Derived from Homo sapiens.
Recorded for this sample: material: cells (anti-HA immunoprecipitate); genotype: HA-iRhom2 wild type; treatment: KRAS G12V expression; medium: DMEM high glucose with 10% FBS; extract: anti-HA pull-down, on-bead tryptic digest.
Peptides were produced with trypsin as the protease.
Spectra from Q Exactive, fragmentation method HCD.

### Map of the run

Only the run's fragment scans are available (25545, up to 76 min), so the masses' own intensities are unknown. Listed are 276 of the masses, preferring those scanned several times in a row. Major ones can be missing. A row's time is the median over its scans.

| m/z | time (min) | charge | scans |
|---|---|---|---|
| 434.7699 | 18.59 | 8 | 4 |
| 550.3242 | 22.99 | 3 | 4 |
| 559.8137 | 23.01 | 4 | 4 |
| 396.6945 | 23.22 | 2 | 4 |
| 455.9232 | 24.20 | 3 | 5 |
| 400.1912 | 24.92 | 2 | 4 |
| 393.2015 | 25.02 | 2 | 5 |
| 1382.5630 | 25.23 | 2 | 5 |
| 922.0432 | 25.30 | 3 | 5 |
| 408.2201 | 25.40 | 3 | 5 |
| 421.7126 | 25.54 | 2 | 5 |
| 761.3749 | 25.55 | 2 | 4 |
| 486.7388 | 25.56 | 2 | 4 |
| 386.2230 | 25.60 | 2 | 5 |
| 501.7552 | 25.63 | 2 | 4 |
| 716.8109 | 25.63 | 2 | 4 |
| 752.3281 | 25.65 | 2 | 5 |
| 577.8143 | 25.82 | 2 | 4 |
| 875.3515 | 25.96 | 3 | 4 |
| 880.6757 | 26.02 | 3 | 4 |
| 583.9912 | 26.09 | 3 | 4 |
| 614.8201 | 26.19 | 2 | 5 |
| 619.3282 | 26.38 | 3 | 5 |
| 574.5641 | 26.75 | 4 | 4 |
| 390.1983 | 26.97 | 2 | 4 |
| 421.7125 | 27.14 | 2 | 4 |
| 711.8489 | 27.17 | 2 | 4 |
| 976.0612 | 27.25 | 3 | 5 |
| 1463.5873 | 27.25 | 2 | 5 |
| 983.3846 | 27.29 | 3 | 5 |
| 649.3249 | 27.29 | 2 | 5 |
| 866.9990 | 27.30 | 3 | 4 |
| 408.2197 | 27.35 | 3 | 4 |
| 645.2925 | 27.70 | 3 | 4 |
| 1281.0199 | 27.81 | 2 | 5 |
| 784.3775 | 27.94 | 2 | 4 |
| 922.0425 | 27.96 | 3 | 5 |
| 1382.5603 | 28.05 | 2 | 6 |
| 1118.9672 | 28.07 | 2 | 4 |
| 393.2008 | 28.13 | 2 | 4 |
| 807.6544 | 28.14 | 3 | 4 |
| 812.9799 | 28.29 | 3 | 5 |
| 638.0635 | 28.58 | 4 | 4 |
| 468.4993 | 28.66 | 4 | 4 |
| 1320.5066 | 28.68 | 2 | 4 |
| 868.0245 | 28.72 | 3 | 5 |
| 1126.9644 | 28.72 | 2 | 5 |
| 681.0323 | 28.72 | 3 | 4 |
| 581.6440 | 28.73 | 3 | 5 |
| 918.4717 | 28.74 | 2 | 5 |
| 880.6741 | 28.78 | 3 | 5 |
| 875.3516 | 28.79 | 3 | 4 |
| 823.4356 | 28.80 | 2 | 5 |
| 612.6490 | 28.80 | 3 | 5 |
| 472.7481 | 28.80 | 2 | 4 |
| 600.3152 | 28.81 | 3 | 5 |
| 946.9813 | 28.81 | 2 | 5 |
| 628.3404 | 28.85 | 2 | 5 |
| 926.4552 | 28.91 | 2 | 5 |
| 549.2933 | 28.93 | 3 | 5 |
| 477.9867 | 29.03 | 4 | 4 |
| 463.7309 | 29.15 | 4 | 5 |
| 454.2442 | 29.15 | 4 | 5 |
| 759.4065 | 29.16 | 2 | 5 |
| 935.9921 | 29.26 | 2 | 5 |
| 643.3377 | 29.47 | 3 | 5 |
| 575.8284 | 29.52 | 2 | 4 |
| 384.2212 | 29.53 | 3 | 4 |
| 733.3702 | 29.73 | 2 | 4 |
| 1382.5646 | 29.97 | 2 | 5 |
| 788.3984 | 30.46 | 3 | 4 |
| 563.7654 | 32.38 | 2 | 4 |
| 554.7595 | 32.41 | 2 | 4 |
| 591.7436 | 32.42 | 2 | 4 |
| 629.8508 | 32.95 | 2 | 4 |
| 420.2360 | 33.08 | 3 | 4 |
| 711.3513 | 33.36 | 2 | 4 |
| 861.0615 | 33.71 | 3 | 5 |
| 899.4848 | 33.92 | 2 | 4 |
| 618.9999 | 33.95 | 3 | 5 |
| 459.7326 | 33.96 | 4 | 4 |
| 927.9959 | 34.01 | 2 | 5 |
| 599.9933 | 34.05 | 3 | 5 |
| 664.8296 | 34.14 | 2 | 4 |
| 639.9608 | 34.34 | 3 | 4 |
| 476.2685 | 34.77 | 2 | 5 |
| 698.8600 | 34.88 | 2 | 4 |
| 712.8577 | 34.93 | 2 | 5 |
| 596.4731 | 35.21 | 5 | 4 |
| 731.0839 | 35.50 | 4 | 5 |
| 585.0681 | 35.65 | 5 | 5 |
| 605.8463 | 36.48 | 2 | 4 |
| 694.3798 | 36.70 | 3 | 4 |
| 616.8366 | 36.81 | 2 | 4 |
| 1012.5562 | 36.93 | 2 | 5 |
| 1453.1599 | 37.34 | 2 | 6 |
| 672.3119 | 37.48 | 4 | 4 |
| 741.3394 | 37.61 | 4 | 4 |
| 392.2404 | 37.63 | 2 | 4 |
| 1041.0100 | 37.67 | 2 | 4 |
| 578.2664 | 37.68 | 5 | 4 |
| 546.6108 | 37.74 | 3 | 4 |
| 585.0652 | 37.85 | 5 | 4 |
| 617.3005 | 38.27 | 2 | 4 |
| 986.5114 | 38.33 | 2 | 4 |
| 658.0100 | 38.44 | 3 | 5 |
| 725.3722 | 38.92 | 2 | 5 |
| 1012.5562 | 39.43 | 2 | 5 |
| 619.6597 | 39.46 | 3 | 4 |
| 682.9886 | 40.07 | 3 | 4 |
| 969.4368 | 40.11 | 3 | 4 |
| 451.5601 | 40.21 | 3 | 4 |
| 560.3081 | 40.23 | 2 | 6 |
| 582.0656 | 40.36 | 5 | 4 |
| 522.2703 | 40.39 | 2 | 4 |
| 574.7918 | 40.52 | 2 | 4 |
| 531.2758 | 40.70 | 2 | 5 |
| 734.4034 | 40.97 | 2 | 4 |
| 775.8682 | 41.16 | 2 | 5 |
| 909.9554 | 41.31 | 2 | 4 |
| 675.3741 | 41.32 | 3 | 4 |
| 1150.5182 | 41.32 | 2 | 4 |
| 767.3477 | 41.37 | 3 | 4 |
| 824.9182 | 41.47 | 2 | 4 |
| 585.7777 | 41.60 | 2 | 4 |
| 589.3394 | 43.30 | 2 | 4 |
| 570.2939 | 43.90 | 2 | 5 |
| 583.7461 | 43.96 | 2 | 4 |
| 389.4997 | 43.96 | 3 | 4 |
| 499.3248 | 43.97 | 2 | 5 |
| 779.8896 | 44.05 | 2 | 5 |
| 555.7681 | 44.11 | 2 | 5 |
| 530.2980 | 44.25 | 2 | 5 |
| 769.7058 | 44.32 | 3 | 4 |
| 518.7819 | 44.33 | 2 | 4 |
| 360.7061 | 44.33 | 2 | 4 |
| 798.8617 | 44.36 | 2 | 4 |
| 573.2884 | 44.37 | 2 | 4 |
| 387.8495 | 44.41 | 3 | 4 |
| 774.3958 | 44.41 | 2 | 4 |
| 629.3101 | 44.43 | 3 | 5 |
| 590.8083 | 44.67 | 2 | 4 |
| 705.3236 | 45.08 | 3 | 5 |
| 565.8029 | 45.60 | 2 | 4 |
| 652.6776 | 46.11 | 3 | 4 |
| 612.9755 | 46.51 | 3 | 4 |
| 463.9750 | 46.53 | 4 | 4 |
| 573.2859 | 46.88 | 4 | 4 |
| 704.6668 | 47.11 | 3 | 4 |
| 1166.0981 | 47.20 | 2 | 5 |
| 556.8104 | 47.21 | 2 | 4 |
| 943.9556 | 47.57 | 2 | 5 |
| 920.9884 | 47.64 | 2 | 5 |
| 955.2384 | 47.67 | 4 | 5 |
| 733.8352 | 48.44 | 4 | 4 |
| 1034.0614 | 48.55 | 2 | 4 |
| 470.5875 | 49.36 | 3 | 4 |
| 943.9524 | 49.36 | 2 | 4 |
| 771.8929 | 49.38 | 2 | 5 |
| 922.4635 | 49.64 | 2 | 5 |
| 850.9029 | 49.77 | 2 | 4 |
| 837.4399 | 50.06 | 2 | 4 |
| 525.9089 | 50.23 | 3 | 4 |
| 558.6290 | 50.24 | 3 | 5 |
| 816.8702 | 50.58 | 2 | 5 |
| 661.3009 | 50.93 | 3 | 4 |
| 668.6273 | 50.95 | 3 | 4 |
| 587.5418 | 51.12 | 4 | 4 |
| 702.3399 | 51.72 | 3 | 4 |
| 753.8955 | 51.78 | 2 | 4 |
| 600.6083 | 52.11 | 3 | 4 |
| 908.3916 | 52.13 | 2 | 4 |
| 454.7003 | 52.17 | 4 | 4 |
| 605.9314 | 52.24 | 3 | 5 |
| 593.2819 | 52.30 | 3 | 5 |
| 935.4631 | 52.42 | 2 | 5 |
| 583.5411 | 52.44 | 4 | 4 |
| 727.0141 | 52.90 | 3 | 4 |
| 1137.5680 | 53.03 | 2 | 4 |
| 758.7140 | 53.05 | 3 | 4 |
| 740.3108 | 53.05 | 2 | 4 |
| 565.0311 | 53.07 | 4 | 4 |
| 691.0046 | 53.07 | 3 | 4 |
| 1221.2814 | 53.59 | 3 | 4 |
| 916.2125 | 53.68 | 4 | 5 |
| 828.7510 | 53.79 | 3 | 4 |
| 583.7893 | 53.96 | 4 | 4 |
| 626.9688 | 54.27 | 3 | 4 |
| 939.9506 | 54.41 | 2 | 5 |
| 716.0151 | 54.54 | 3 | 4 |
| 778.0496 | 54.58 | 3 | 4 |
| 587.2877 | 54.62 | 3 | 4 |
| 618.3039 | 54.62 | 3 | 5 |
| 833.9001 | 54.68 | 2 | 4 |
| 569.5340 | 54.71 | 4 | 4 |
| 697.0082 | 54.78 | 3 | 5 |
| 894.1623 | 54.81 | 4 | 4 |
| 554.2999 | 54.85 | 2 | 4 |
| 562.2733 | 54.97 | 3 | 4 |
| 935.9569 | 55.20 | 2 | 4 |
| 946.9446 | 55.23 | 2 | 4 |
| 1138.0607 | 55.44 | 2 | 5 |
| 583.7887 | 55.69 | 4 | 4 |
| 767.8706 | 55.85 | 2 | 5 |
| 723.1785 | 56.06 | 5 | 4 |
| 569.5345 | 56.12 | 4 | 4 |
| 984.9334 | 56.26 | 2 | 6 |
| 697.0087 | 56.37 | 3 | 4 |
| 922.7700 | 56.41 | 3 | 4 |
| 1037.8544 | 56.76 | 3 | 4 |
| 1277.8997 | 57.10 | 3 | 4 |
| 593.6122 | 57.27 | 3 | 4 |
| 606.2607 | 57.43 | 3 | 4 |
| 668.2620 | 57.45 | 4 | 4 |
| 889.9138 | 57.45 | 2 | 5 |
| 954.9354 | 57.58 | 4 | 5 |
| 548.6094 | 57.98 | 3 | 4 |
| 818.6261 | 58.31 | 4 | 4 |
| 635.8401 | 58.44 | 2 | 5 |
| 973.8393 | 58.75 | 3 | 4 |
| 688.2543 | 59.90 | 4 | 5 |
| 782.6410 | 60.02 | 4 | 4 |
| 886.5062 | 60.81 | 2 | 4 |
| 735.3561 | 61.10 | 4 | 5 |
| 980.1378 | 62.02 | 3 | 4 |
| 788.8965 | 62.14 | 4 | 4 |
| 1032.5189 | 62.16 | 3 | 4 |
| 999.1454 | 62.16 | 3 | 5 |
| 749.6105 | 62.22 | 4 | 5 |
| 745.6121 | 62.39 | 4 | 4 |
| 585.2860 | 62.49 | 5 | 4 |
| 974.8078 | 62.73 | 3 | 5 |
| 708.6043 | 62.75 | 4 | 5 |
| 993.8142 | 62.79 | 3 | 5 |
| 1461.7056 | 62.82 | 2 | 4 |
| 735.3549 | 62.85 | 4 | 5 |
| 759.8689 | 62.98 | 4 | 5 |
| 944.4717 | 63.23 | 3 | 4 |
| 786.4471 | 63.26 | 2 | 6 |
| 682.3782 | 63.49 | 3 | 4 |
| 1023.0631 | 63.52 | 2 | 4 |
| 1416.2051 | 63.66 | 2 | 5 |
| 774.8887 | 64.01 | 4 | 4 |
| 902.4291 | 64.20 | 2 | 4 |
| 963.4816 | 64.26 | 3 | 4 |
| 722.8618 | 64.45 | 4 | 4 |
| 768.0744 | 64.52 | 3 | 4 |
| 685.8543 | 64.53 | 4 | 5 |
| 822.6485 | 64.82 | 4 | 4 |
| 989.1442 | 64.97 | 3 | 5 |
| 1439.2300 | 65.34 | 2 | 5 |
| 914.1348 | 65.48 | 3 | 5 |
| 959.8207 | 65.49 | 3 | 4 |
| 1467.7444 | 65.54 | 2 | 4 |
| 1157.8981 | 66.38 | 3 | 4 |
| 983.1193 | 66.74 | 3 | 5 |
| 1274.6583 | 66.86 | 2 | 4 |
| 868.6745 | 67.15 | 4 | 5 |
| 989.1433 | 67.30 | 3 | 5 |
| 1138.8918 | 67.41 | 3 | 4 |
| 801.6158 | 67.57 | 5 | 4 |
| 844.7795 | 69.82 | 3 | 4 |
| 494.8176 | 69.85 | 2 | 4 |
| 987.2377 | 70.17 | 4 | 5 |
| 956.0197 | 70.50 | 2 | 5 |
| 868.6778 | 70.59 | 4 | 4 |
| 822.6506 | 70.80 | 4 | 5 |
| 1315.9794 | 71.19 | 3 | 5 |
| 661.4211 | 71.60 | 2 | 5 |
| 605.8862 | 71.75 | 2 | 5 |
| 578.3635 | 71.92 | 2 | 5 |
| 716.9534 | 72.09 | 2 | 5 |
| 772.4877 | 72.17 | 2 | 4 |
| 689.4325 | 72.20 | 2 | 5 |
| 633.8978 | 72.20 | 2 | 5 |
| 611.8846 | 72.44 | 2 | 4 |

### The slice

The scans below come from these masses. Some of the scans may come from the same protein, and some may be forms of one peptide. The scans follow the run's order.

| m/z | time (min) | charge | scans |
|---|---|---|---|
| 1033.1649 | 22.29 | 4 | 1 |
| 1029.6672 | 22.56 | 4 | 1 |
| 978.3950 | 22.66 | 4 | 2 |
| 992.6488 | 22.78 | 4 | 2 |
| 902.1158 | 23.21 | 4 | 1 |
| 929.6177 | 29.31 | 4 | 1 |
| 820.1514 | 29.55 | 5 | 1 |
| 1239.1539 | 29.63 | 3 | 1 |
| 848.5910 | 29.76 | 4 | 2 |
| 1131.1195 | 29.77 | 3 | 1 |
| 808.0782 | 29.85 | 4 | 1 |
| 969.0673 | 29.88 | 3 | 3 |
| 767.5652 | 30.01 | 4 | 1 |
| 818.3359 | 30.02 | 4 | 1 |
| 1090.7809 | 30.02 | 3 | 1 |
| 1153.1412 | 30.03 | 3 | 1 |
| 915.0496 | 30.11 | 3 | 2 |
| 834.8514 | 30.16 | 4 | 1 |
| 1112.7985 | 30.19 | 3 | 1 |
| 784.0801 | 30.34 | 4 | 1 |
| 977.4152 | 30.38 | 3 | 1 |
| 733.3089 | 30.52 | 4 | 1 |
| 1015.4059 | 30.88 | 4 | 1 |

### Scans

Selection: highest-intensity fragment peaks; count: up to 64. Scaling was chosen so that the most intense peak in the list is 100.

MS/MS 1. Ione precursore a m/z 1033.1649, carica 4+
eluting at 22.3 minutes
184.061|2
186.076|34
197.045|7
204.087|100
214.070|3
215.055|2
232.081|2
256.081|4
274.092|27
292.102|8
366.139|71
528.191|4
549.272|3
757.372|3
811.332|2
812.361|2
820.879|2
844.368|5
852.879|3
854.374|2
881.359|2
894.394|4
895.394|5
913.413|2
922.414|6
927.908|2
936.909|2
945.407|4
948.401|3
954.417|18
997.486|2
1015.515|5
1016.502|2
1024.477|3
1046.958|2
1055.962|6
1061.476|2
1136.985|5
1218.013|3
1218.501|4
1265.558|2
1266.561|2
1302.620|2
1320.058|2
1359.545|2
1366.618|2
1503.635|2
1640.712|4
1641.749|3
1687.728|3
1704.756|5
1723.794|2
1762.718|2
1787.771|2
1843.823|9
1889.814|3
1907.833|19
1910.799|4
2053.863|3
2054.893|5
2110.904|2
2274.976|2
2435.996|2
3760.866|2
What each peak is: 549.27 y4 | 811.33 y6 +M[+15.9949]D | 948.40 y7 +H | 1061.48 y8 +L | 1265.56 y10 +GF | 1366.62 y11 +T | 757.37 b7 | 997.49 y8-CH4SO | 1302.62 y11-CH4SO | 186.08 HexNAc-H2O oxonium | 204.09 HexNAc oxonium | 274.09 NeuAc-H2O oxonium | 292.10 NeuAc oxonium | 366.14 HexHexNAc oxonium | 528.19 Hex2HexNAc oxonium | 852.88 Y0^2 | 954.42 Y1^2 | 1055.96 Y2^2 | 1136.99 Y3^2 | 1218.01 Y4^2 | 1704.76 Y0 | 1907.83 Y1 | 2053.86 Y1+Fuc | 2110.90 Y2 | 1266.56 y10 13C
Proposed peptide: SN[+2424.8671]HTGFLHM[+15.9949]DC[+57.0215]EIK (strong)

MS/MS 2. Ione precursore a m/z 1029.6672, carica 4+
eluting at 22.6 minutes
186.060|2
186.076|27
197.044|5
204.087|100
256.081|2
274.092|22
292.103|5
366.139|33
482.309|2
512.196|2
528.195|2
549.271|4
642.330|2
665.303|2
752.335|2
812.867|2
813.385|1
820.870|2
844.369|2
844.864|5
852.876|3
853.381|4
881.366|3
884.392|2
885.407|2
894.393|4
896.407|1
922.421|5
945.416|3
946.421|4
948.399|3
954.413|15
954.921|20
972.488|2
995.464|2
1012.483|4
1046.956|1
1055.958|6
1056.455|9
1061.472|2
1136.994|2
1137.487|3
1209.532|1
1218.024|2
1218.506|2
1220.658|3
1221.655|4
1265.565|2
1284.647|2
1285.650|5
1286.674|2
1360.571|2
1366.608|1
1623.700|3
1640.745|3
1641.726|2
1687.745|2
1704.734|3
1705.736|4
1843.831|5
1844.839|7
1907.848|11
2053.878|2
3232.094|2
What each peak is: 549.27 y4 | 948.40 y7 +HM[+15.9949]D | 1061.47 y8 +L | 1265.57 y10 +GF | 1366.61 y11 +T | 752.34 y12^2 +H | 884.39 y7-CH4SO | 186.08 HexNAc-H2O oxonium | 204.09 HexNAc oxonium | 274.09 NeuAc-H2O oxonium | 292.10 NeuAc oxonium | 366.14 HexHexNAc oxonium | 512.20 HexHexNAcFuc oxonium | 528.20 Hex2HexNAc oxonium | 852.88 Y0^2 | 954.41 Y1^2 | 1055.96 Y2^2 | 1136.99 Y3^2 | 1218.02 Y4^2 | 1704.73 Y0 | 1907.85 Y1 | 2053.88 Y1+Fuc | 853.38 Y0^2 13C | 954.92 Y1^2 13C | 1056.46 Y2^2 13C | 1137.49 Y3^2 13C | 1705.74 Y0 13C
Proposed peptide: SNHTGFLHM[+15.9949]DC[+57.0215]EIK carrying about 2409 Da of N-glycan of unsettled composition, taking the precursor as the M+2 isotope peak (strong)

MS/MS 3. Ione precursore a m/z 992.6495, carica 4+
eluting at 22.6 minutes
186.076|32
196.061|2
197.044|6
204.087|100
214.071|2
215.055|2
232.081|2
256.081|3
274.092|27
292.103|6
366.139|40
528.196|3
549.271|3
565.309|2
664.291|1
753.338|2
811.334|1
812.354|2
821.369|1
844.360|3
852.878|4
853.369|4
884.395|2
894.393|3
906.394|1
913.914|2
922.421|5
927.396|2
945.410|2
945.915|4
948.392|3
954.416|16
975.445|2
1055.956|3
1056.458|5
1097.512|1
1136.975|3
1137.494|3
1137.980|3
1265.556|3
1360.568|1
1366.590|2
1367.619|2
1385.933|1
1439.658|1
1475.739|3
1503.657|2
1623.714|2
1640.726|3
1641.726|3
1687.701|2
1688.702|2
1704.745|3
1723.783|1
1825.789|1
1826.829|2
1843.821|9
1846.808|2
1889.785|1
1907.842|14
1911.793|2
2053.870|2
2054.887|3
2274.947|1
What each peak is: 549.27 y4 | 664.29 y5 +D | 811.33 y6 +M[+15.9949] | 948.39 y7 +H | 1265.56 y10 +GFL | 1366.59 y11 +T | 1503.66 y12 +H | 1439.66 y12-CH4SO | 186.08 HexNAc-H2O oxonium | 204.09 HexNAc oxonium | 274.09 NeuAc-H2O oxonium | 292.10 NeuAc oxonium | 366.14 HexHexNAc oxonium | 528.20 Hex2HexNAc oxonium | 812.35 Y4^3 | 852.88 Y0^2 | 954.42 Y1^2 | 1055.96 Y2^2 | 1136.98 Y3^2 | 1704.75 Y0 | 1907.84 Y1 | 2053.87 Y1+Fuc | 1056.46 Y2^2 13C | 2054.89 Y1+Fuc 13C
Proposed peptide: SN[+2262.8143]HTGFLHM[+15.9949]DC[+57.0215]EIK (strong)

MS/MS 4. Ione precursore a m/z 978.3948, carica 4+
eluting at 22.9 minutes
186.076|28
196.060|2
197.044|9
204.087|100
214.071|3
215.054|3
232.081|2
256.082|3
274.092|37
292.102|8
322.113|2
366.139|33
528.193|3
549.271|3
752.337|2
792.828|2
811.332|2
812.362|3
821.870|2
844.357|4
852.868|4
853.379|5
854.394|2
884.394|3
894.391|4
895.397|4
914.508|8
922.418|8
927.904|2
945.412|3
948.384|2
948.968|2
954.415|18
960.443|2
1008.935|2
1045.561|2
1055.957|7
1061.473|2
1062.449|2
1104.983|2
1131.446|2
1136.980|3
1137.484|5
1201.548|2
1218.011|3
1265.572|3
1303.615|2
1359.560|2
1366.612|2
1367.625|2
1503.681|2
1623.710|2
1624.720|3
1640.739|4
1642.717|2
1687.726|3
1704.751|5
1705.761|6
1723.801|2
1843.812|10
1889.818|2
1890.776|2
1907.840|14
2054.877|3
What each peak is: 549.27 y4 | 811.33 y6 +M[+15.9949]D | 948.38 y7 +H | 1061.47 y8 +L | 1265.57 y10 +GF | 1366.61 y11 +T | 1503.68 y12 +H | 752.34 y12^2 | 884.39 y7-CH4SO | 322.11 b3-NH3 | 186.08 HexNAc-H2O oxonium | 204.09 HexNAc oxonium | 274.09 NeuAc-H2O oxonium | 292.10 NeuAc oxonium | 366.14 HexHexNAc oxonium | 528.19 Hex2HexNAc oxonium | 852.87 Y0^2 | 954.42 Y1^2 | 1055.96 Y2^2 | 1136.98 Y3^2 | 1218.01 Y4^2 | 1704.75 Y0 | 1907.84 Y1 | 1137.48 Y3^2 13C | 1367.63 y11 13C | 1705.76 Y0 13C
Proposed peptide: SNHTGFLHM[+15.9949]DC[+57.0215]EIK with an N-glycan of about 2206 Da, composition not settled (strong)

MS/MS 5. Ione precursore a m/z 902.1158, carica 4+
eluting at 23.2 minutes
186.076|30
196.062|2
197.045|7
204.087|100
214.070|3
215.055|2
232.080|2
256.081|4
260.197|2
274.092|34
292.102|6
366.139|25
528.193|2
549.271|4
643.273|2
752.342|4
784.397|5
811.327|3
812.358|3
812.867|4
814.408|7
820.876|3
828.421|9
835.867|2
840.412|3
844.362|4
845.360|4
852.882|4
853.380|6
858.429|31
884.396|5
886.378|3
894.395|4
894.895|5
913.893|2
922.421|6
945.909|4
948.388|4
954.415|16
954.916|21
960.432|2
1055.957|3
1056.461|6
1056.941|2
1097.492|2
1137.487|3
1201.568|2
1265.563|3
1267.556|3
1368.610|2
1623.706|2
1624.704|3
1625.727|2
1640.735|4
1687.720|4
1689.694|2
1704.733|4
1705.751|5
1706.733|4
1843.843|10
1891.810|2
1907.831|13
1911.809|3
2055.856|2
What each peak is: 260.20 y2 +IK | 549.27 y4 +C[+57.0215]E | 811.33 y6 +M[+15.9949]D | 948.39 y7 +H | 1265.56 y10 +GFL | 752.34 y12^2 +HT | 884.40 y7-CH4SO | 1201.57 y10-CH4SO | 186.08 HexNAc-H2O oxonium | 204.09 HexNAc oxonium | 366.14 HexHexNAc oxonium | 528.19 Hex2HexNAc oxonium | 852.88 Y0^2 | 954.42 Y1^2 | 1055.96 Y2^2 | 1704.73 Y0 | 1907.83 Y1 | 853.38 Y0^2 13C | 954.92 Y1^2 13C | 1056.46 Y2^2 13C | 1705.75 Y0 13C
Proposed peptide: SNHTGFLHM[+15.9949]DC[+57.0215]EIK with an N-glycan of about 1899 Da, composition not settled, taking the precursor as the M+2 isotope peak (strong)

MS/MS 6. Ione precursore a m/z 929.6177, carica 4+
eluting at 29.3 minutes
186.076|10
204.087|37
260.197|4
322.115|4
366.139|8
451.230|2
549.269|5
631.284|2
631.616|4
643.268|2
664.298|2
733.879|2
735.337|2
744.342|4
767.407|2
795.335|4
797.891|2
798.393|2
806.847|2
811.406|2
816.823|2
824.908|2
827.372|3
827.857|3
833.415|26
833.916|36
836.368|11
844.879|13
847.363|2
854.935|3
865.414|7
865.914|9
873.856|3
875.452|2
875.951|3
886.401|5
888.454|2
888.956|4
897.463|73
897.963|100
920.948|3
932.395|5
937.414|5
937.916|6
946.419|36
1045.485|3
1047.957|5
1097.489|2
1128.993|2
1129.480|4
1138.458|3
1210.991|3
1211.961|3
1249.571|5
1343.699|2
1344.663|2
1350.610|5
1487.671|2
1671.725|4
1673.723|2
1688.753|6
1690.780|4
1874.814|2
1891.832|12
What each peak is: 260.20 y2 +IK | 549.27 y4 +C[+57.0215]E | 664.30 y5 +D | 795.34 y6 +M | 932.40 y7 +H | 1045.49 y8 +L | 1249.57 y10 +GF | 1350.61 y11 +T | 1487.67 y12 +H | 744.34 y12^2 | 735.34 y12-H2O^2 | 322.12 b3-NH3 | 186.08 HexNAc-H2O oxonium | 204.09 HexNAc oxonium | 366.14 HexHexNAc oxonium | 631.28 Y1^3 | 844.88 Y0^2 | 946.42 Y1^2 | 1047.96 Y2^2 | 1128.99 Y3^2 | 1688.75 Y0 | 1891.83 Y1 | 631.62 Y1^3 13C
Proposed peptide: SN[+2026.6870]HTGFLHMDC[+57.0215]EIK (strong)

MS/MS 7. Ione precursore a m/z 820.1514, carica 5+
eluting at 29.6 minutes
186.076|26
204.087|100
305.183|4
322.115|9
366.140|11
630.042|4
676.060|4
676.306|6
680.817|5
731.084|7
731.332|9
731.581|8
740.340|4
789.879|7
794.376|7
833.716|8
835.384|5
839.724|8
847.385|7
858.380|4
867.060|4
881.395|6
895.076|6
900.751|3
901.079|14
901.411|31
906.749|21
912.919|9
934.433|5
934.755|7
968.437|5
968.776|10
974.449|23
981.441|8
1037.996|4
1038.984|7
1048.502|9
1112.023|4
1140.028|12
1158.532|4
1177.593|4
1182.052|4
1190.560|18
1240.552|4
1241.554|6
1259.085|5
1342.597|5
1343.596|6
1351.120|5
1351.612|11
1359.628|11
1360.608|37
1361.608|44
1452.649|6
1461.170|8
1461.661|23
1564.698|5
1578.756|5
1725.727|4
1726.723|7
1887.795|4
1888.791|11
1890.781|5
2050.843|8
What each peak is: 305.18 y3 +GTK | 835.38 y7 | 1048.50 y9 +GR | 1578.76 y13 | 789.88 y13^2 | 847.39 y14^2 +D | 912.92 y15^2 +M | 981.44 y16^2 +H | 1038.00 y17^2 +L | 1140.03 y19^2 +GF | 1190.56 y20^2 +T | 1259.09 y21^2 +H | 839.72 y21^3 | 974.45 y8-NH3 | 1182.05 y20-NH3^2 | 322.12 b3-NH3 | 740.34 b7-NH3 | 186.08 HexNAc-H2O oxonium | 204.09 HexNAc oxonium | 366.14 HexHexNAc oxonium | 731.08 Y1^4 | 906.75 Y0^3 | 1359.63 Y0^2 | 1461.17 Y1^2 | 731.33 Y1^4 13C | 731.58 Y1^4 13C2 | 1461.66 Y1^2 13C
Proposed peptide: SN[+1378.4757]HTGFLHMDC[+57.0215]EIKGRPC[+57.0215]C[+57.0215]IGTK (strong)

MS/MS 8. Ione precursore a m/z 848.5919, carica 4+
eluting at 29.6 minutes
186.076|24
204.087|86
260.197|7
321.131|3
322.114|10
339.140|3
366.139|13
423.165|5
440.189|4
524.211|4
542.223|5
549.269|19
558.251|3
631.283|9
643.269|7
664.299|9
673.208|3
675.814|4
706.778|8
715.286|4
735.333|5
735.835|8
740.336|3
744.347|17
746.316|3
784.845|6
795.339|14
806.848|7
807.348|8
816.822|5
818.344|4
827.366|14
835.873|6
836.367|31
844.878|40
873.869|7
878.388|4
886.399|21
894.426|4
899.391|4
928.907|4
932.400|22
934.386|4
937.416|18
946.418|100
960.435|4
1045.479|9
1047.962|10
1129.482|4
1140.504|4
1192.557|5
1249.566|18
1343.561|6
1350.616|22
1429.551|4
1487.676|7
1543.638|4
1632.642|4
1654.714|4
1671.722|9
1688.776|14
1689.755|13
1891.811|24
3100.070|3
What each peak is: 260.20 y2 +IK | 549.27 y4 +C[+57.0215]E | 664.30 y5 +D | 795.34 y6 +M | 932.40 y7 +H | 1045.48 y8 +L | 1192.56 y9 +F | 1249.57 y10 +G | 1350.62 y11 +T | 675.81 y11^2 | 1487.68 y12 +H | 744.35 y12^2 | 339.14 b3 +SNH | 440.19 b4 +T | 894.43 b8 | 1140.50 b10 +MD | 1429.55 b12 +C[+57.0215]E | 715.29 b12^2 | 735.33 y12-H2O^2 | 735.84 y12-NH3^2 | 321.13 b3-H2O | 322.11 b3-NH3 | 423.17 b4-NH3 | 740.34 b7-NH3 | 706.78 b12-NH3^2 | 186.08 HexNAc-H2O oxonium | 204.09 HexNAc oxonium | 366.14 HexHexNAc oxonium | 631.28 Y1^3 | 844.88 Y0^2 | 946.42 Y1^2 | 1047.96 Y2^2 | 1688.78 Y0 | 1891.81 Y1
Proposed peptide: SN[+1702.5813]HTGFLHMDC[+57.0215]EIK (strong)

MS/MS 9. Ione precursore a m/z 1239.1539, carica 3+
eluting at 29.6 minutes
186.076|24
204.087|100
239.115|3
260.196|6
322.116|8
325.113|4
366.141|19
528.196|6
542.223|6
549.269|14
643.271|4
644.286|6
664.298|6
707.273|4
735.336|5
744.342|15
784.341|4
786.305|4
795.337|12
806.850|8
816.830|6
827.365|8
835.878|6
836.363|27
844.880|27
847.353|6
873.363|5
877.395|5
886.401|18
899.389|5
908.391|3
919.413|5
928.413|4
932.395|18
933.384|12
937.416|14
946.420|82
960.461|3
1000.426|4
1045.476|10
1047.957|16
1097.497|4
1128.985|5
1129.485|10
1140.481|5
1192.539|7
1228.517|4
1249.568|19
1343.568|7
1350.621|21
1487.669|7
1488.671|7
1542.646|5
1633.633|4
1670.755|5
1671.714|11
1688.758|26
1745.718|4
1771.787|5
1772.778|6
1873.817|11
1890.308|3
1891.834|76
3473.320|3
What each peak is: 260.20 y2 +IK | 549.27 y4 +C[+57.0215]E | 664.30 y5 +D | 795.34 y6 +M | 932.40 y7 +H | 1045.48 y8 +L | 1192.54 y9 +F | 1249.57 y10 +G | 1350.62 y11 +T | 1487.67 y12 +H | 744.34 y12^2 | 644.29 b6 | 1140.48 b10 | 1542.65 b13 +C[+57.0215]EI | 735.34 y12-H2O^2 | 322.12 b3-NH3 | 877.40 b8-NH3 | 186.08 HexNAc-H2O oxonium | 204.09 HexNAc oxonium | 366.14 HexHexNAc oxonium | 528.20 Hex2HexNAc oxonium | 844.88 Y0^2 | 946.42 Y1^2 | 1047.96 Y2^2 | 1128.99 Y3^2 | 1688.76 Y0 | 1891.83 Y1 | 239.12 int HT | 1129.49 Y3^2 13C | 1488.67 y12 13C
Proposed peptide: SN[+2026.6870]HTGFLHMDC[+57.0215]EIK (strong)

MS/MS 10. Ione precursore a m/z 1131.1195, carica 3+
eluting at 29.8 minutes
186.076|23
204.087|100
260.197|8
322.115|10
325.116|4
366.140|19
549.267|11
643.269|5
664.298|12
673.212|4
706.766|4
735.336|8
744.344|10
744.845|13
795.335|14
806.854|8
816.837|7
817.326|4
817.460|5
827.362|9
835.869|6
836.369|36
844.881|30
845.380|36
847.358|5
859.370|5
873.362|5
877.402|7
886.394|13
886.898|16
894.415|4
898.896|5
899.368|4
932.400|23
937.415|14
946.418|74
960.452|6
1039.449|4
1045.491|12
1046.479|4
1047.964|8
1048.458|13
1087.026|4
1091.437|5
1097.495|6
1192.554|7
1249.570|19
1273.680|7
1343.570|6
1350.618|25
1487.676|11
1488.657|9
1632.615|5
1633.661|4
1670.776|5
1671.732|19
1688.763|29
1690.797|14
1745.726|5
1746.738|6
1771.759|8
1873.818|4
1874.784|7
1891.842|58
What each peak is: 260.20 y2 +IK | 549.27 y4 +C[+57.0215]E | 664.30 y5 +D | 795.34 y6 +M | 932.40 y7 +H | 1045.49 y8 +L | 1192.55 y9 +F | 1249.57 y10 +G | 1350.62 y11 +T | 1487.68 y12 +H | 744.34 y12^2 | 894.42 b8 | 735.34 y12-H2O^2 | 322.12 b3-NH3 | 877.40 b8-NH3 | 706.77 b12-NH3^2 | 186.08 HexNAc-H2O oxonium | 204.09 HexNAc oxonium | 366.14 HexHexNAc oxonium | 844.88 Y0^2 | 946.42 Y1^2 | 1047.96 Y2^2 | 1688.76 Y0 | 1891.84 Y1 | 744.85 y12^2 13C | 845.38 Y0^2 13C | 1048.46 Y2^2 13C
Proposed peptide: SN[+1702.5813]HTGFLHMDC[+57.0215]EIK (strong)

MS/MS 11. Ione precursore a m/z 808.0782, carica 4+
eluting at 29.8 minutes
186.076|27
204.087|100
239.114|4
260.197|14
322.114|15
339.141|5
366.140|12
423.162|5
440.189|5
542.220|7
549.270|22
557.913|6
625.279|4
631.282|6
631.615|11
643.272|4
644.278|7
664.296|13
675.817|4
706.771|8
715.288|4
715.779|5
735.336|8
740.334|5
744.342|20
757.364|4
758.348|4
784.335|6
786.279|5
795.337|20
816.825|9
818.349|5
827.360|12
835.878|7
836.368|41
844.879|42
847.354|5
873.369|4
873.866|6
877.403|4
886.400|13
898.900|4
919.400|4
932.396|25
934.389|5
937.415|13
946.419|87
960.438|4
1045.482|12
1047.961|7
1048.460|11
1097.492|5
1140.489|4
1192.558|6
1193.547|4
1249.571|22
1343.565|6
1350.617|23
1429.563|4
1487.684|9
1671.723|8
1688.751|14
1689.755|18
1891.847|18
What each peak is: 260.20 y2 +IK | 549.27 y4 +C[+57.0215]E | 664.30 y5 +D | 795.34 y6 +M | 932.40 y7 +H | 1045.48 y8 +L | 1192.56 y9 +F | 1249.57 y10 +G | 1350.62 y11 +T | 675.82 y11^2 | 1487.68 y12 +H | 744.34 y12^2 | 339.14 b3 +SNH | 440.19 b4 +T | 644.28 b6 +GF | 757.36 b7 +L | 1140.49 b10 +HMD | 1429.56 b12 +C[+57.0215]E | 715.29 b12^2 | 735.34 y12-H2O^2 | 322.11 b3-NH3 | 423.16 b4-NH3 | 740.33 b7-NH3 | 877.40 b8-NH3 | 706.77 b12-NH3^2 | 186.08 HexNAc-H2O oxonium | 204.09 HexNAc oxonium | 366.14 HexHexNAc oxonium | 631.28 Y1^3 | 844.88 Y0^2 | 946.42 Y1^2 | 1047.96 Y2^2 | 1688.75 Y0 | 1891.85 Y1 | 239.11 int HT | 631.62 Y1^3 13C | 1048.46 Y2^2 13C | 1689.76 Y0 13C
Proposed peptide: SN[+1540.5285]HTGFLHMDC[+57.0215]EIK (strong)

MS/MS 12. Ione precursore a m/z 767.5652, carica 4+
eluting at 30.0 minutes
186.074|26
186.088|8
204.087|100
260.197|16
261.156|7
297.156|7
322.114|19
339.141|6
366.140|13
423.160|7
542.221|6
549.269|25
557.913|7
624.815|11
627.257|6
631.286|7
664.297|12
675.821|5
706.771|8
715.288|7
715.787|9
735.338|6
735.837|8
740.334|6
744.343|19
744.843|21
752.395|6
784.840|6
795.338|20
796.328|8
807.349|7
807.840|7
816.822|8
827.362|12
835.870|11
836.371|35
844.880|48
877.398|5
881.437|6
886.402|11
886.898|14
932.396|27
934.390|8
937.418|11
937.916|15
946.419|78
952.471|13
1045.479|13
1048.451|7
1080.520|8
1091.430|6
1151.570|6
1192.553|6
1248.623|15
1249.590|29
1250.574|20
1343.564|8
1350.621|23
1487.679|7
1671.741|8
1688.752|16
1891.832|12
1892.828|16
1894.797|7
What each peak is: 260.20 y2 +IK | 549.27 y4 +C[+57.0215]E | 664.30 y5 +D | 795.34 y6 +M | 932.40 y7 +H | 1045.48 y8 +L | 1192.55 y9 +F | 1350.62 y11 +TG | 675.82 y11^2 | 1487.68 y12 +H | 744.34 y12^2 | 339.14 b3 +SNH | 715.29 b12^2 | 735.34 y12-H2O^2 | 735.84 y12-NH3^2 | 322.11 b3-NH3 | 423.16 b4-NH3 | 627.26 b6-NH3 | 740.33 b7-NH3 | 877.40 b8-NH3 | 706.77 b12-NH3^2 | 186.07 HexNAc-H2O oxonium | 204.09 HexNAc oxonium | 366.14 HexHexNAc oxonium | 631.29 Y1^3 | 844.88 Y0^2 | 946.42 Y1^2 | 1688.75 Y0 | 1891.83 Y1 | 715.79 b12^2 13C | 744.84 y12^2 13C | 1892.83 Y1 13C
Proposed peptide: SN[+1378.4757]HTGFLHMDC[+57.0215]EIK (strong)

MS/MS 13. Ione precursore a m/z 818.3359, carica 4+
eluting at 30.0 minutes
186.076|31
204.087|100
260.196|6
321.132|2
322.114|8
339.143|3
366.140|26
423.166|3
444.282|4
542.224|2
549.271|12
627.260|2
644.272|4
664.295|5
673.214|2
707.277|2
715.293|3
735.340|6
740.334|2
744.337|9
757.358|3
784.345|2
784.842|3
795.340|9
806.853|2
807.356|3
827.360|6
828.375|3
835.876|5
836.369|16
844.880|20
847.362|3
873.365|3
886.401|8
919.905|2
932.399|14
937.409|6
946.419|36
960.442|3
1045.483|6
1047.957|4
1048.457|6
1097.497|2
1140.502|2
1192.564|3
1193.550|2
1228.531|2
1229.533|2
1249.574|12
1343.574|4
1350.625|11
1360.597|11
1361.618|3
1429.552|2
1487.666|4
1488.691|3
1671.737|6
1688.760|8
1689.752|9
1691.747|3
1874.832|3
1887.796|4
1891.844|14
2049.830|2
What each peak is: 260.20 y2 +IK | 549.27 y4 +C[+57.0215]E | 664.30 y5 +D | 795.34 y6 +M | 932.40 y7 +H | 1045.48 y8 +L | 1192.56 y9 +F | 1249.57 y10 +G | 1350.63 y11 +T | 1487.67 y12 +H | 744.34 y12^2 | 339.14 b3 +SNH | 644.27 b6 +TGF | 757.36 b7 +L | 1140.50 b10 +HMD | 1429.55 b12 +C[+57.0215]E | 715.29 b12^2 | 735.34 y12-H2O^2 | 321.13 b3-H2O | 322.11 b3-NH3 | 423.17 b4-NH3 | 627.26 b6-NH3 | 740.33 b7-NH3 | 186.08 HexNAc-H2O oxonium | 204.09 HexNAc oxonium | 366.14 HexHexNAc oxonium | 844.88 Y0^2 | 946.42 Y1^2 | 1047.96 Y2^2 | 1688.76 Y0 | 1891.84 Y1 | 1048.46 Y2^2 13C | 1689.75 Y0 13C
Proposed peptide: SN[+1581.5551]HTGFLHMDC[+57.0215]EIK (strong)

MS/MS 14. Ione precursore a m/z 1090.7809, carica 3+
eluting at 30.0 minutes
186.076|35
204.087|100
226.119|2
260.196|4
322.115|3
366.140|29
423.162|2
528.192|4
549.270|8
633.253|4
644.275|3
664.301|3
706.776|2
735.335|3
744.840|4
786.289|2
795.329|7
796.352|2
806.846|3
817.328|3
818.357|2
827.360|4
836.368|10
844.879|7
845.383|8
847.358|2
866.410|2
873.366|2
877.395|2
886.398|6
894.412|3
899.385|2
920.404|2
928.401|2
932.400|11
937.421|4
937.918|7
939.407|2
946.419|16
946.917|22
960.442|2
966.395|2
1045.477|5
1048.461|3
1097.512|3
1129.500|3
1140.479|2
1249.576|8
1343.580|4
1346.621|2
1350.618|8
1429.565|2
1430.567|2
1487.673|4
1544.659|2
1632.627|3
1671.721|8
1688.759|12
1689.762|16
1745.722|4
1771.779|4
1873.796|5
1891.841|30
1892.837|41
What each peak is: 260.20 y2 +IK | 549.27 y4 +C[+57.0215]E | 664.30 y5 +D | 795.33 y6 +M | 932.40 y7 +H | 1045.48 y8 +L | 1249.58 y10 +GF | 1350.62 y11 +T | 1487.67 y12 +H | 644.28 b6 | 894.41 b8 +LH | 1140.48 b10 +MD | 1429.57 b12 +C[+57.0215]E | 735.34 y12-H2O^2 | 322.12 b3-NH3 | 423.16 b4-NH3 | 877.40 b8-NH3 | 706.78 b12-NH3^2 | 186.08 HexNAc-H2O oxonium | 204.09 HexNAc oxonium | 366.14 HexHexNAc oxonium | 528.19 Hex2HexNAc oxonium | 844.88 Y0^2 | 946.42 Y1^2 | 1688.76 Y0 | 1891.84 Y1 | 845.38 Y0^2 13C | 946.92 Y1^2 13C | 1430.57 b12 13C | 1689.76 Y0 13C | 1892.84 Y1 13C
Proposed peptide: SN[+1581.5551]HTGFLHMDC[+57.0215]EIK (strong)

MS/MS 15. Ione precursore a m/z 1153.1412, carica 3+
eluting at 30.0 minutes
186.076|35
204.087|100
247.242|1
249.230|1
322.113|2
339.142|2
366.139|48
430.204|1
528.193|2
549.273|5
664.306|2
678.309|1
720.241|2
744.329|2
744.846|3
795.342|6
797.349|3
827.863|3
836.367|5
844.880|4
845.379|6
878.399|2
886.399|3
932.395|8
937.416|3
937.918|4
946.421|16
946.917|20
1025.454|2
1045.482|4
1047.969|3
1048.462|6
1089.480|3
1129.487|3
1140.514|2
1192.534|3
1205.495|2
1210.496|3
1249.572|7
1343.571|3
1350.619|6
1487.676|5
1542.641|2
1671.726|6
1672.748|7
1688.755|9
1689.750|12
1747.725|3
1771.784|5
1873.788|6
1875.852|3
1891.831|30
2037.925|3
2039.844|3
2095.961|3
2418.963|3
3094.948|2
What each peak is: 549.27 y4 | 664.31 y5 +D | 795.34 y6 +M | 932.40 y7 +H | 1045.48 y8 +L | 1192.53 y9 +F | 1249.57 y10 +G | 1350.62 y11 +T | 1487.68 y12 +H | 744.33 y12^2 | 339.14 b3 +SNH | 1025.45 b9 | 1542.64 b13 | 322.11 b3-NH3 | 186.08 HexNAc-H2O oxonium | 204.09 HexNAc oxonium | 366.14 HexHexNAc oxonium | 528.19 Hex2HexNAc oxonium | 844.88 Y0^2 | 946.42 Y1^2 | 1047.97 Y2^2 | 1688.76 Y0 | 1891.83 Y1 | 2037.93 Y1+Fuc | 845.38 Y0^2 13C | 946.92 Y1^2 13C | 1048.46 Y2^2 13C | 1689.75 Y0 13C
Proposed peptide: SNHTGFLHMDC[+57.0215]EIK with an N-glycan of about 1769 Da, composition not settled (strong)

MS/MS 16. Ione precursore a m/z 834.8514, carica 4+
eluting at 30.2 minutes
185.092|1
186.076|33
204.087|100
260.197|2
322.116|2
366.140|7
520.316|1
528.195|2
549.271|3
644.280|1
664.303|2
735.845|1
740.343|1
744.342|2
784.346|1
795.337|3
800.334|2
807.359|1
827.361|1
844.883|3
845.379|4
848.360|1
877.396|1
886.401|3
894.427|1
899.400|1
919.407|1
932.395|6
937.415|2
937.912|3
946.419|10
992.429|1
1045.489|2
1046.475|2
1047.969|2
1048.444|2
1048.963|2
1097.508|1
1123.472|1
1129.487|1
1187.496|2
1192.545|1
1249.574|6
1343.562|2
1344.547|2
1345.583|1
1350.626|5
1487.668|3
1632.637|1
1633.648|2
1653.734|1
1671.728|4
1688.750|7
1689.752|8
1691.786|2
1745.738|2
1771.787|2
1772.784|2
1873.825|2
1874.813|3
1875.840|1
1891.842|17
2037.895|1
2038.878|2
What each peak is: 260.20 y2 +IK | 549.27 y4 +C[+57.0215]E | 664.30 y5 +D | 795.34 y6 +M | 932.40 y7 +H | 1045.49 y8 +L | 1192.55 y9 +F | 1249.57 y10 +G | 1350.63 y11 +T | 1487.67 y12 +H | 744.34 y12^2 | 644.28 b6 | 894.43 b8 +LH | 322.12 b3-NH3 | 740.34 b7-NH3 | 877.40 b8-NH3 | 1123.47 b10-NH3 | 186.08 HexNAc-H2O oxonium | 204.09 HexNAc oxonium | 366.14 HexHexNAc oxonium | 528.20 Hex2HexNAc oxonium | 844.88 Y0^2 | 946.42 Y1^2 | 1047.97 Y2^2 | 1688.75 Y0 | 1891.84 Y1 | 2037.90 Y1+Fuc | 845.38 Y0^2 13C | 1689.75 Y0 13C
Proposed peptide: SN[+1647.6132]HTGFLHMDC[+57.0215]EIK (strong)

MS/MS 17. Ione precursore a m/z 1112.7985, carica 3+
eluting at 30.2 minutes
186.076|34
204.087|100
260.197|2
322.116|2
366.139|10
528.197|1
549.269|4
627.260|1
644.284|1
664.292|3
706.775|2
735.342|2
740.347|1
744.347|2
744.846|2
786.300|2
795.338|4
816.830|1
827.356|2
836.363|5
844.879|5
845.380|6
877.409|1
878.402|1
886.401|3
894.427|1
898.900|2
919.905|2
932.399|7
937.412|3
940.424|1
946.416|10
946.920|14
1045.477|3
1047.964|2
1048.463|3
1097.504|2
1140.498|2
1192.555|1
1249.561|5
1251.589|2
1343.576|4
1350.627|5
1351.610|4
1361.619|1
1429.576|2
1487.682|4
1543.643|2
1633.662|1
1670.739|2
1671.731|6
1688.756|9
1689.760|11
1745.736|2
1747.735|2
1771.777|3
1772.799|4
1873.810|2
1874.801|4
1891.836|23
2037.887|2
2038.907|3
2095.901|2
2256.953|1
What each peak is: 260.20 y2 +IK | 549.27 y4 +C[+57.0215]E | 664.29 y5 +D | 795.34 y6 +M | 932.40 y7 +H | 1045.48 y8 +L | 1192.56 y9 +F | 1249.56 y10 +G | 1350.63 y11 +T | 1487.68 y12 +H | 744.35 y12^2 | 644.28 b6 | 894.43 b8 +LH | 1140.50 b10 +MD | 1429.58 b12 +C[+57.0215]E | 735.34 y12-H2O^2 | 322.12 b3-NH3 | 627.26 b6-NH3 | 740.35 b7-NH3 | 877.41 b8-NH3 | 706.78 b12-NH3^2 | 186.08 HexNAc-H2O oxonium | 204.09 HexNAc oxonium | 366.14 HexHexNAc oxonium | 528.20 Hex2HexNAc oxonium | 844.88 Y0^2 | 946.42 Y1^2 | 1047.96 Y2^2 | 1688.76 Y0 | 1891.84 Y1 | 2037.89 Y1+Fuc | 2256.95 Y3 | 744.85 y12^2 13C | 845.38 Y0^2 13C | 946.92 Y1^2 13C | 1048.46 Y2^2 13C | 1689.76 Y0 13C | 2038.91 Y1+Fuc 13C
Proposed peptide: SN[+1647.6132]HTGFLHMDC[+57.0215]EIK (strong)

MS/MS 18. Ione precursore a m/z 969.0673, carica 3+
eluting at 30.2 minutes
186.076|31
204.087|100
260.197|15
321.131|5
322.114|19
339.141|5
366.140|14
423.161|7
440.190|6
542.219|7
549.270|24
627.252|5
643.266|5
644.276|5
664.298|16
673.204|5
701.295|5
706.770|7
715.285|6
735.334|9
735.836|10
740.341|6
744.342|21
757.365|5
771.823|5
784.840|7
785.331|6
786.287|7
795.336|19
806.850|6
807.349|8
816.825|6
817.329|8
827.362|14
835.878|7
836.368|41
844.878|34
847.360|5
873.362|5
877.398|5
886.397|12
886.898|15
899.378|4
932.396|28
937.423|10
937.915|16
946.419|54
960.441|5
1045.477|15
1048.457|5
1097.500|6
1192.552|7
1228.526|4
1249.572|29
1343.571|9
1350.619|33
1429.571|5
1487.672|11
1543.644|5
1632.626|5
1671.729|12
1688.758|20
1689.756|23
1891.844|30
What each peak is: 260.20 y2 +IK | 549.27 y4 +C[+57.0215]E | 664.30 y5 +D | 795.34 y6 +M | 932.40 y7 +H | 1045.48 y8 +L | 1192.55 y9 +F | 1249.57 y10 +G | 1350.62 y11 +T | 1487.67 y12 +H | 744.34 y12^2 | 339.14 b3 +SNH | 440.19 b4 +T | 644.28 b6 +GF | 757.37 b7 +L | 1429.57 b12 | 715.29 b12^2 | 771.82 b13^2 +I | 735.33 y12-H2O^2 | 735.84 y12-NH3^2 | 321.13 b3-H2O | 322.11 b3-NH3 | 423.16 b4-NH3 | 627.25 b6-NH3 | 740.34 b7-NH3 | 877.40 b8-NH3 | 706.77 b12-NH3^2 | 186.08 HexNAc-H2O oxonium | 204.09 HexNAc oxonium | 366.14 HexHexNAc oxonium | 844.88 Y0^2 | 946.42 Y1^2 | 1688.76 Y0 | 1891.84 Y1 | 1689.76 Y0 13C
Proposed peptide: SN[+1216.4229]HTGFLHMDC[+57.0215]EIK (strong)

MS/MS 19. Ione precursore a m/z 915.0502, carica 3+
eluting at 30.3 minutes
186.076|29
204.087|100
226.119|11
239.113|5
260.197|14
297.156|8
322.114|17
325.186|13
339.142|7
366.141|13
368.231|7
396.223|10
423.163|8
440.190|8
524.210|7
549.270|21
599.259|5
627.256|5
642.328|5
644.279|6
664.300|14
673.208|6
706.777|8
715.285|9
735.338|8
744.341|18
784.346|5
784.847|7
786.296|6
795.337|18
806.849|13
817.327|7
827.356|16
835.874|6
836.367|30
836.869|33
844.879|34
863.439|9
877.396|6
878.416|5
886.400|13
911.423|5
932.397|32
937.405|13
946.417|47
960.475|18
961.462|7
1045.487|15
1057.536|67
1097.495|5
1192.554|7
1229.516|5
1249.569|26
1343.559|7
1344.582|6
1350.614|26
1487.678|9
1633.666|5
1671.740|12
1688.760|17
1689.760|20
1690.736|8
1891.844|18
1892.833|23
What each peak is: 260.20 y2 +IK | 549.27 y4 +C[+57.0215]E | 664.30 y5 +D | 795.34 y6 +M | 932.40 y7 +H | 1045.49 y8 +L | 1192.55 y9 +F | 1249.57 y10 +G | 1350.61 y11 +T | 1487.68 y12 +H | 744.34 y12^2 | 339.14 b3 +SNH | 440.19 b4 +T | 644.28 b6 +GF | 715.29 b12^2 | 735.34 y12-H2O^2 | 322.11 b3-NH3 | 423.16 b4-NH3 | 627.26 b6-NH3 | 877.40 b8-NH3 | 706.78 b12-NH3^2 | 186.08 HexNAc-H2O oxonium | 204.09 HexNAc oxonium | 366.14 HexHexNAc oxonium | 844.88 Y0^2 | 946.42 Y1^2 | 1688.76 Y0 | 1891.84 Y1 | 239.11 int HT | 1689.76 Y0 13C | 1892.83 Y1 13C
Proposed peptide: SN[+1054.3700]HTGFLHMDC[+57.0215]EIK (strong)

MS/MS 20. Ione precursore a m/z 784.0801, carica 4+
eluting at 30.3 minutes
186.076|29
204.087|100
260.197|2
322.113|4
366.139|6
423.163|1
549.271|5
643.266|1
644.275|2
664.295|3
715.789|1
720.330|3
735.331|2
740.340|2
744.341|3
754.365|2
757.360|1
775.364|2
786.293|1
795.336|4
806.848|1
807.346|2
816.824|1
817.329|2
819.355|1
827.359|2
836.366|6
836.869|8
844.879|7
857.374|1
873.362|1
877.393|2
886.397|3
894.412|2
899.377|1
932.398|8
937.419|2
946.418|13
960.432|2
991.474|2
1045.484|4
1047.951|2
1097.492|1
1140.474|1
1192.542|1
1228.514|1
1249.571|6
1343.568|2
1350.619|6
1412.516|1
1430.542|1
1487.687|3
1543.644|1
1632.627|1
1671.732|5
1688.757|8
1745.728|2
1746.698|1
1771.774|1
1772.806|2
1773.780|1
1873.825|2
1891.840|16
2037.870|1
What each peak is: 260.20 y2 +IK | 549.27 y4 +C[+57.0215]E | 664.30 y5 +D | 795.34 y6 +M | 932.40 y7 +H | 1045.48 y8 +L | 1192.54 y9 +F | 1249.57 y10 +G | 1350.62 y11 +T | 1487.69 y12 +H | 744.34 y12^2 | 644.28 b6 | 757.36 b7 +L | 894.41 b8 +H | 1140.47 b10 +MD | 735.33 y12-H2O^2 | 322.11 b3-NH3 | 423.16 b4-NH3 | 740.34 b7-NH3 | 877.39 b8-NH3 | 1412.52 b12-NH3 | 186.08 HexNAc-H2O oxonium | 204.09 HexNAc oxonium | 366.14 HexHexNAc oxonium | 844.88 Y0^2 | 946.42 Y1^2 | 1047.95 Y2^2 | 1688.76 Y0 | 1891.84 Y1 | 2037.87 Y1+Fuc
Proposed peptide: SN[+1444.5339]HTGFLHMDC[+57.0215]EIK (strong)

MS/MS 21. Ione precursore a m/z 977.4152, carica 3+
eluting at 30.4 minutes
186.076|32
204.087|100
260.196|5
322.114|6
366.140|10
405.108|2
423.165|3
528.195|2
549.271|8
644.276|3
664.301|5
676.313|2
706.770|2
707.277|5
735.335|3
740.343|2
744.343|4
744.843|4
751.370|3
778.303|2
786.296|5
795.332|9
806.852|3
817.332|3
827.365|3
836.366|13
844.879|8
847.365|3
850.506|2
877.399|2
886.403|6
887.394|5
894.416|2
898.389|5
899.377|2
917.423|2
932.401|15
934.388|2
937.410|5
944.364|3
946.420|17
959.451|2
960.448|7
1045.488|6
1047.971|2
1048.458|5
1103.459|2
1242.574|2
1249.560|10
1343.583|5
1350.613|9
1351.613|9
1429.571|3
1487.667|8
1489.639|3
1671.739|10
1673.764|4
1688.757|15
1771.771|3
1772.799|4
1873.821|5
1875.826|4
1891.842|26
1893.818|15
What each peak is: 260.20 y2 +IK | 549.27 y4 +C[+57.0215]E | 664.30 y5 +D | 795.33 y6 +M | 932.40 y7 +H | 1045.49 y8 +L | 1249.56 y10 +GF | 1350.61 y11 +T | 1487.67 y12 +H | 744.34 y12^2 | 644.28 b6 | 894.42 b8 +LH | 1429.57 b12 | 778.30 y6-NH3 | 735.34 y12-H2O^2 | 322.11 b3-NH3 | 423.17 b4-NH3 | 740.34 b7-NH3 | 877.40 b8-NH3 | 706.77 b12-NH3^2 | 186.08 HexNAc-H2O oxonium | 204.09 HexNAc oxonium | 366.14 HexHexNAc oxonium | 528.20 Hex2HexNAc oxonium | 844.88 Y0^2 | 946.42 Y1^2 | 1047.97 Y2^2 | 1688.76 Y0 | 1891.84 Y1 | 405.11 int DC[+57.0215]E | 744.84 y12^2 13C | 1351.61 y11 13C
Proposed peptide: SNHTGFLHMDC[+57.0215]EIK carrying about 1241 Da of N-glycan of unsettled composition (strong)

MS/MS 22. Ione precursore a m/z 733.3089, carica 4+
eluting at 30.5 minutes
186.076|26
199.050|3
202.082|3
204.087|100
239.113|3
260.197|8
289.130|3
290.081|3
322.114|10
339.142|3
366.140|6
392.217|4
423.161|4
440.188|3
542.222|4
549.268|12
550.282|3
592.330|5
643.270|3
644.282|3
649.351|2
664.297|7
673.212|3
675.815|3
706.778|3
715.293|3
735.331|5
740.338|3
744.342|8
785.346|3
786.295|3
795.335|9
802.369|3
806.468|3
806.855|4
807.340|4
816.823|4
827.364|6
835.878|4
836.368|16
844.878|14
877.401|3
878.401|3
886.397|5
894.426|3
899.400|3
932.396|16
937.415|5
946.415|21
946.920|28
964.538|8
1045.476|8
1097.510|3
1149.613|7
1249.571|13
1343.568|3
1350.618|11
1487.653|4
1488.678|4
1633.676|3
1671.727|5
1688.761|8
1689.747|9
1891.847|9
What each peak is: 260.20 y2 +IK | 549.27 y4 +C[+57.0215]E | 664.30 y5 +D | 795.34 y6 +M | 932.40 y7 +H | 1045.48 y8 +L | 1249.57 y10 +GF | 1350.62 y11 +T | 675.82 y11^2 | 1487.65 y12 +H | 744.34 y12^2 | 202.08 b2 +SN | 339.14 b3 +H | 440.19 b4 +T | 644.28 b6 +GF | 894.43 b8 +LH | 715.29 b12^2 | 735.33 y12-H2O^2 | 322.11 b3-NH3 | 423.16 b4-NH3 | 740.34 b7-NH3 | 877.40 b8-NH3 | 706.78 b12-NH3^2 | 186.08 HexNAc-H2O oxonium | 204.09 HexNAc oxonium | 366.14 HexHexNAc oxonium | 844.88 Y0^2 | 946.42 Y1^2 | 1688.76 Y0 | 1891.85 Y1 | 239.11 int HT | 290.08 int C[+57.0215]E | 878.40 b8-NH3 13C | 946.92 Y1^2 13C
Proposed peptide: SNHTGFLHMDC[+57.0215]EIK with an N-glycan of about 1241 Da, composition not settled (strong)

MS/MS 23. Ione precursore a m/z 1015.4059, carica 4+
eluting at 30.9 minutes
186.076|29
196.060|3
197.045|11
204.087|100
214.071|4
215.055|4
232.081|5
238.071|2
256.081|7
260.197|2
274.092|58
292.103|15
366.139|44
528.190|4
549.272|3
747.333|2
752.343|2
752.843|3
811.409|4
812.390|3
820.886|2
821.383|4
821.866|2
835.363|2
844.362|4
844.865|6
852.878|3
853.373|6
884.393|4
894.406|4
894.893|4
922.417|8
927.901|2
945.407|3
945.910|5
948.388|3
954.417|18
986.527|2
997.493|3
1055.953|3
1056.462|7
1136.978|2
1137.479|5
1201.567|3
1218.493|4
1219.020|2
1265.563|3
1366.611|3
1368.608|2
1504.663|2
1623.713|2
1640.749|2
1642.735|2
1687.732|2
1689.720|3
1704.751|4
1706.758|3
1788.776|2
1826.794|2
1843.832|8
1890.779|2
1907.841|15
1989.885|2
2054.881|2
What each peak is: 260.20 y2 +IK | 549.27 y4 +C[+57.0215]E | 948.39 y7 +HM[+15.9949]D | 1265.56 y10 +GFL | 1366.61 y11 +T | 752.34 y12^2 +H | 747.33 y6-CH4SO | 884.39 y7-CH4SO | 1201.57 y10-CH4SO | 186.08 HexNAc-H2O oxonium | 204.09 HexNAc oxonium | 366.14 HexHexNAc oxonium | 528.19 Hex2HexNAc oxonium | 852.88 Y0^2 | 954.42 Y1^2 | 1055.95 Y2^2 | 1136.98 Y3^2 | 1704.75 Y0 | 1907.84 Y1 | 752.84 y12^2 13C | 853.37 Y0^2 13C | 1056.46 Y2^2 13C | 1137.48 Y3^2 13C
Proposed peptide: SNHTGFLHM[+15.9949]DC[+57.0215]EIK carrying about 2353 Da of N-glycan of unsettled composition, taking the precursor as the M+1 isotope peak (strong)

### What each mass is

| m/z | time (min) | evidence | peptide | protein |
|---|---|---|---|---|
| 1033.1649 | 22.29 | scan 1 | SN[+2424.8671]HTGFLHM[+15.9949]DC[+57.0215]EIK | RHBDF2 |
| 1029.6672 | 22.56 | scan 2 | SNHTGFLHM[+15.9949]DC[+57.0215]EIK plus an N-glycan near 2409 Da; its composition is open, taking the precursor as the M+2 isotope peak | RHBDF2 |
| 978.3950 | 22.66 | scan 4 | SNHTGFLHM[+15.9949]DC[+57.0215]EIK carrying about 2206 Da of N-glycan of unsettled composition | RHBDF2 |
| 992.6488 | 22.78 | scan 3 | SN[+2262.8143]HTGFLHM[+15.9949]DC[+57.0215]EIK | RHBDF2 |
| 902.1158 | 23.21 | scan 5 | SNHTGFLHM[+15.9949]DC[+57.0215]EIK plus an N-glycan near 1899 Da; its composition is open, taking the precursor as the M+2 isotope peak | RHBDF2 |
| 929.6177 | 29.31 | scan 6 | SN[+2026.6870]HTGFLHMDC[+57.0215]EIK | RHBDF2 |
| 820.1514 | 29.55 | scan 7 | SN[+1378.4757]HTGFLHMDC[+57.0215]EIKGRPC[+57.0215]C[+57.0215]IGTK | RHBDF2 |
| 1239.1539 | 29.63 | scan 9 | SN[+2026.6870]HTGFLHMDC[+57.0215]EIK | RHBDF2 |
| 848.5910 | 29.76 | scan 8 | SN[+1702.5813]HTGFLHMDC[+57.0215]EIK | RHBDF2 |
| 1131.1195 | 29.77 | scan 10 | SN[+1702.5813]HTGFLHMDC[+57.0215]EIK | RHBDF2 |
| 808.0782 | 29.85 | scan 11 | SN[+1540.5285]HTGFLHMDC[+57.0215]EIK | RHBDF2 |
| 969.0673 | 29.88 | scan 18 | SN[+1216.4229]HTGFLHMDC[+57.0215]EIK | RHBDF2 |
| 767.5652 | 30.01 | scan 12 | SN[+1378.4757]HTGFLHMDC[+57.0215]EIK | RHBDF2 |
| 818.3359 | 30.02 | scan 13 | SN[+1581.5551]HTGFLHMDC[+57.0215]EIK | RHBDF2 |
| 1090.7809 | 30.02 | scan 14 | SN[+1581.5551]HTGFLHMDC[+57.0215]EIK | RHBDF2 |
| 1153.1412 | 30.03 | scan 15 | SNHTGFLHMDC[+57.0215]EIK plus an N-glycan near 1769 Da; its composition is open | RHBDF2 |
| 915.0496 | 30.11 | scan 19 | SN[+1054.3700]HTGFLHMDC[+57.0215]EIK | RHBDF2 |
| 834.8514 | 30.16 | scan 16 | SN[+1647.6132]HTGFLHMDC[+57.0215]EIK | RHBDF2 |
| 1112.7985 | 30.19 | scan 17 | SN[+1647.6132]HTGFLHMDC[+57.0215]EIK | RHBDF2 |
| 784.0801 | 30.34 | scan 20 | SN[+1444.5339]HTGFLHMDC[+57.0215]EIK | RHBDF2 |
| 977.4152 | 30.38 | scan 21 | SNHTGFLHMDC[+57.0215]EIK with an N-glycan of about 1241 Da, composition not settled | RHBDF2 |
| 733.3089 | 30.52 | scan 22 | SNHTGFLHMDC[+57.0215]EIK plus an N-glycan near 1241 Da; its composition is open | RHBDF2 |
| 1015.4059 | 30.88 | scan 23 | SNHTGFLHM[+15.9949]DC[+57.0215]EIK carrying about 2353 Da of N-glycan of unsettled composition, taking the precursor as the M+1 isotope peak | RHBDF2 |

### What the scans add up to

- Scans 1, 2, 3, 4, 5, 6, 7, 8, 9, 10, 11, 12, 13, 14, 15, 16, 17, 18, 19, 20, 21, 22 and 23: 2 peptides of Inactive rhomboid protein 2 (RHBDF2, Q6PJF5). These scans cover residues 583-605 of its 856 residues.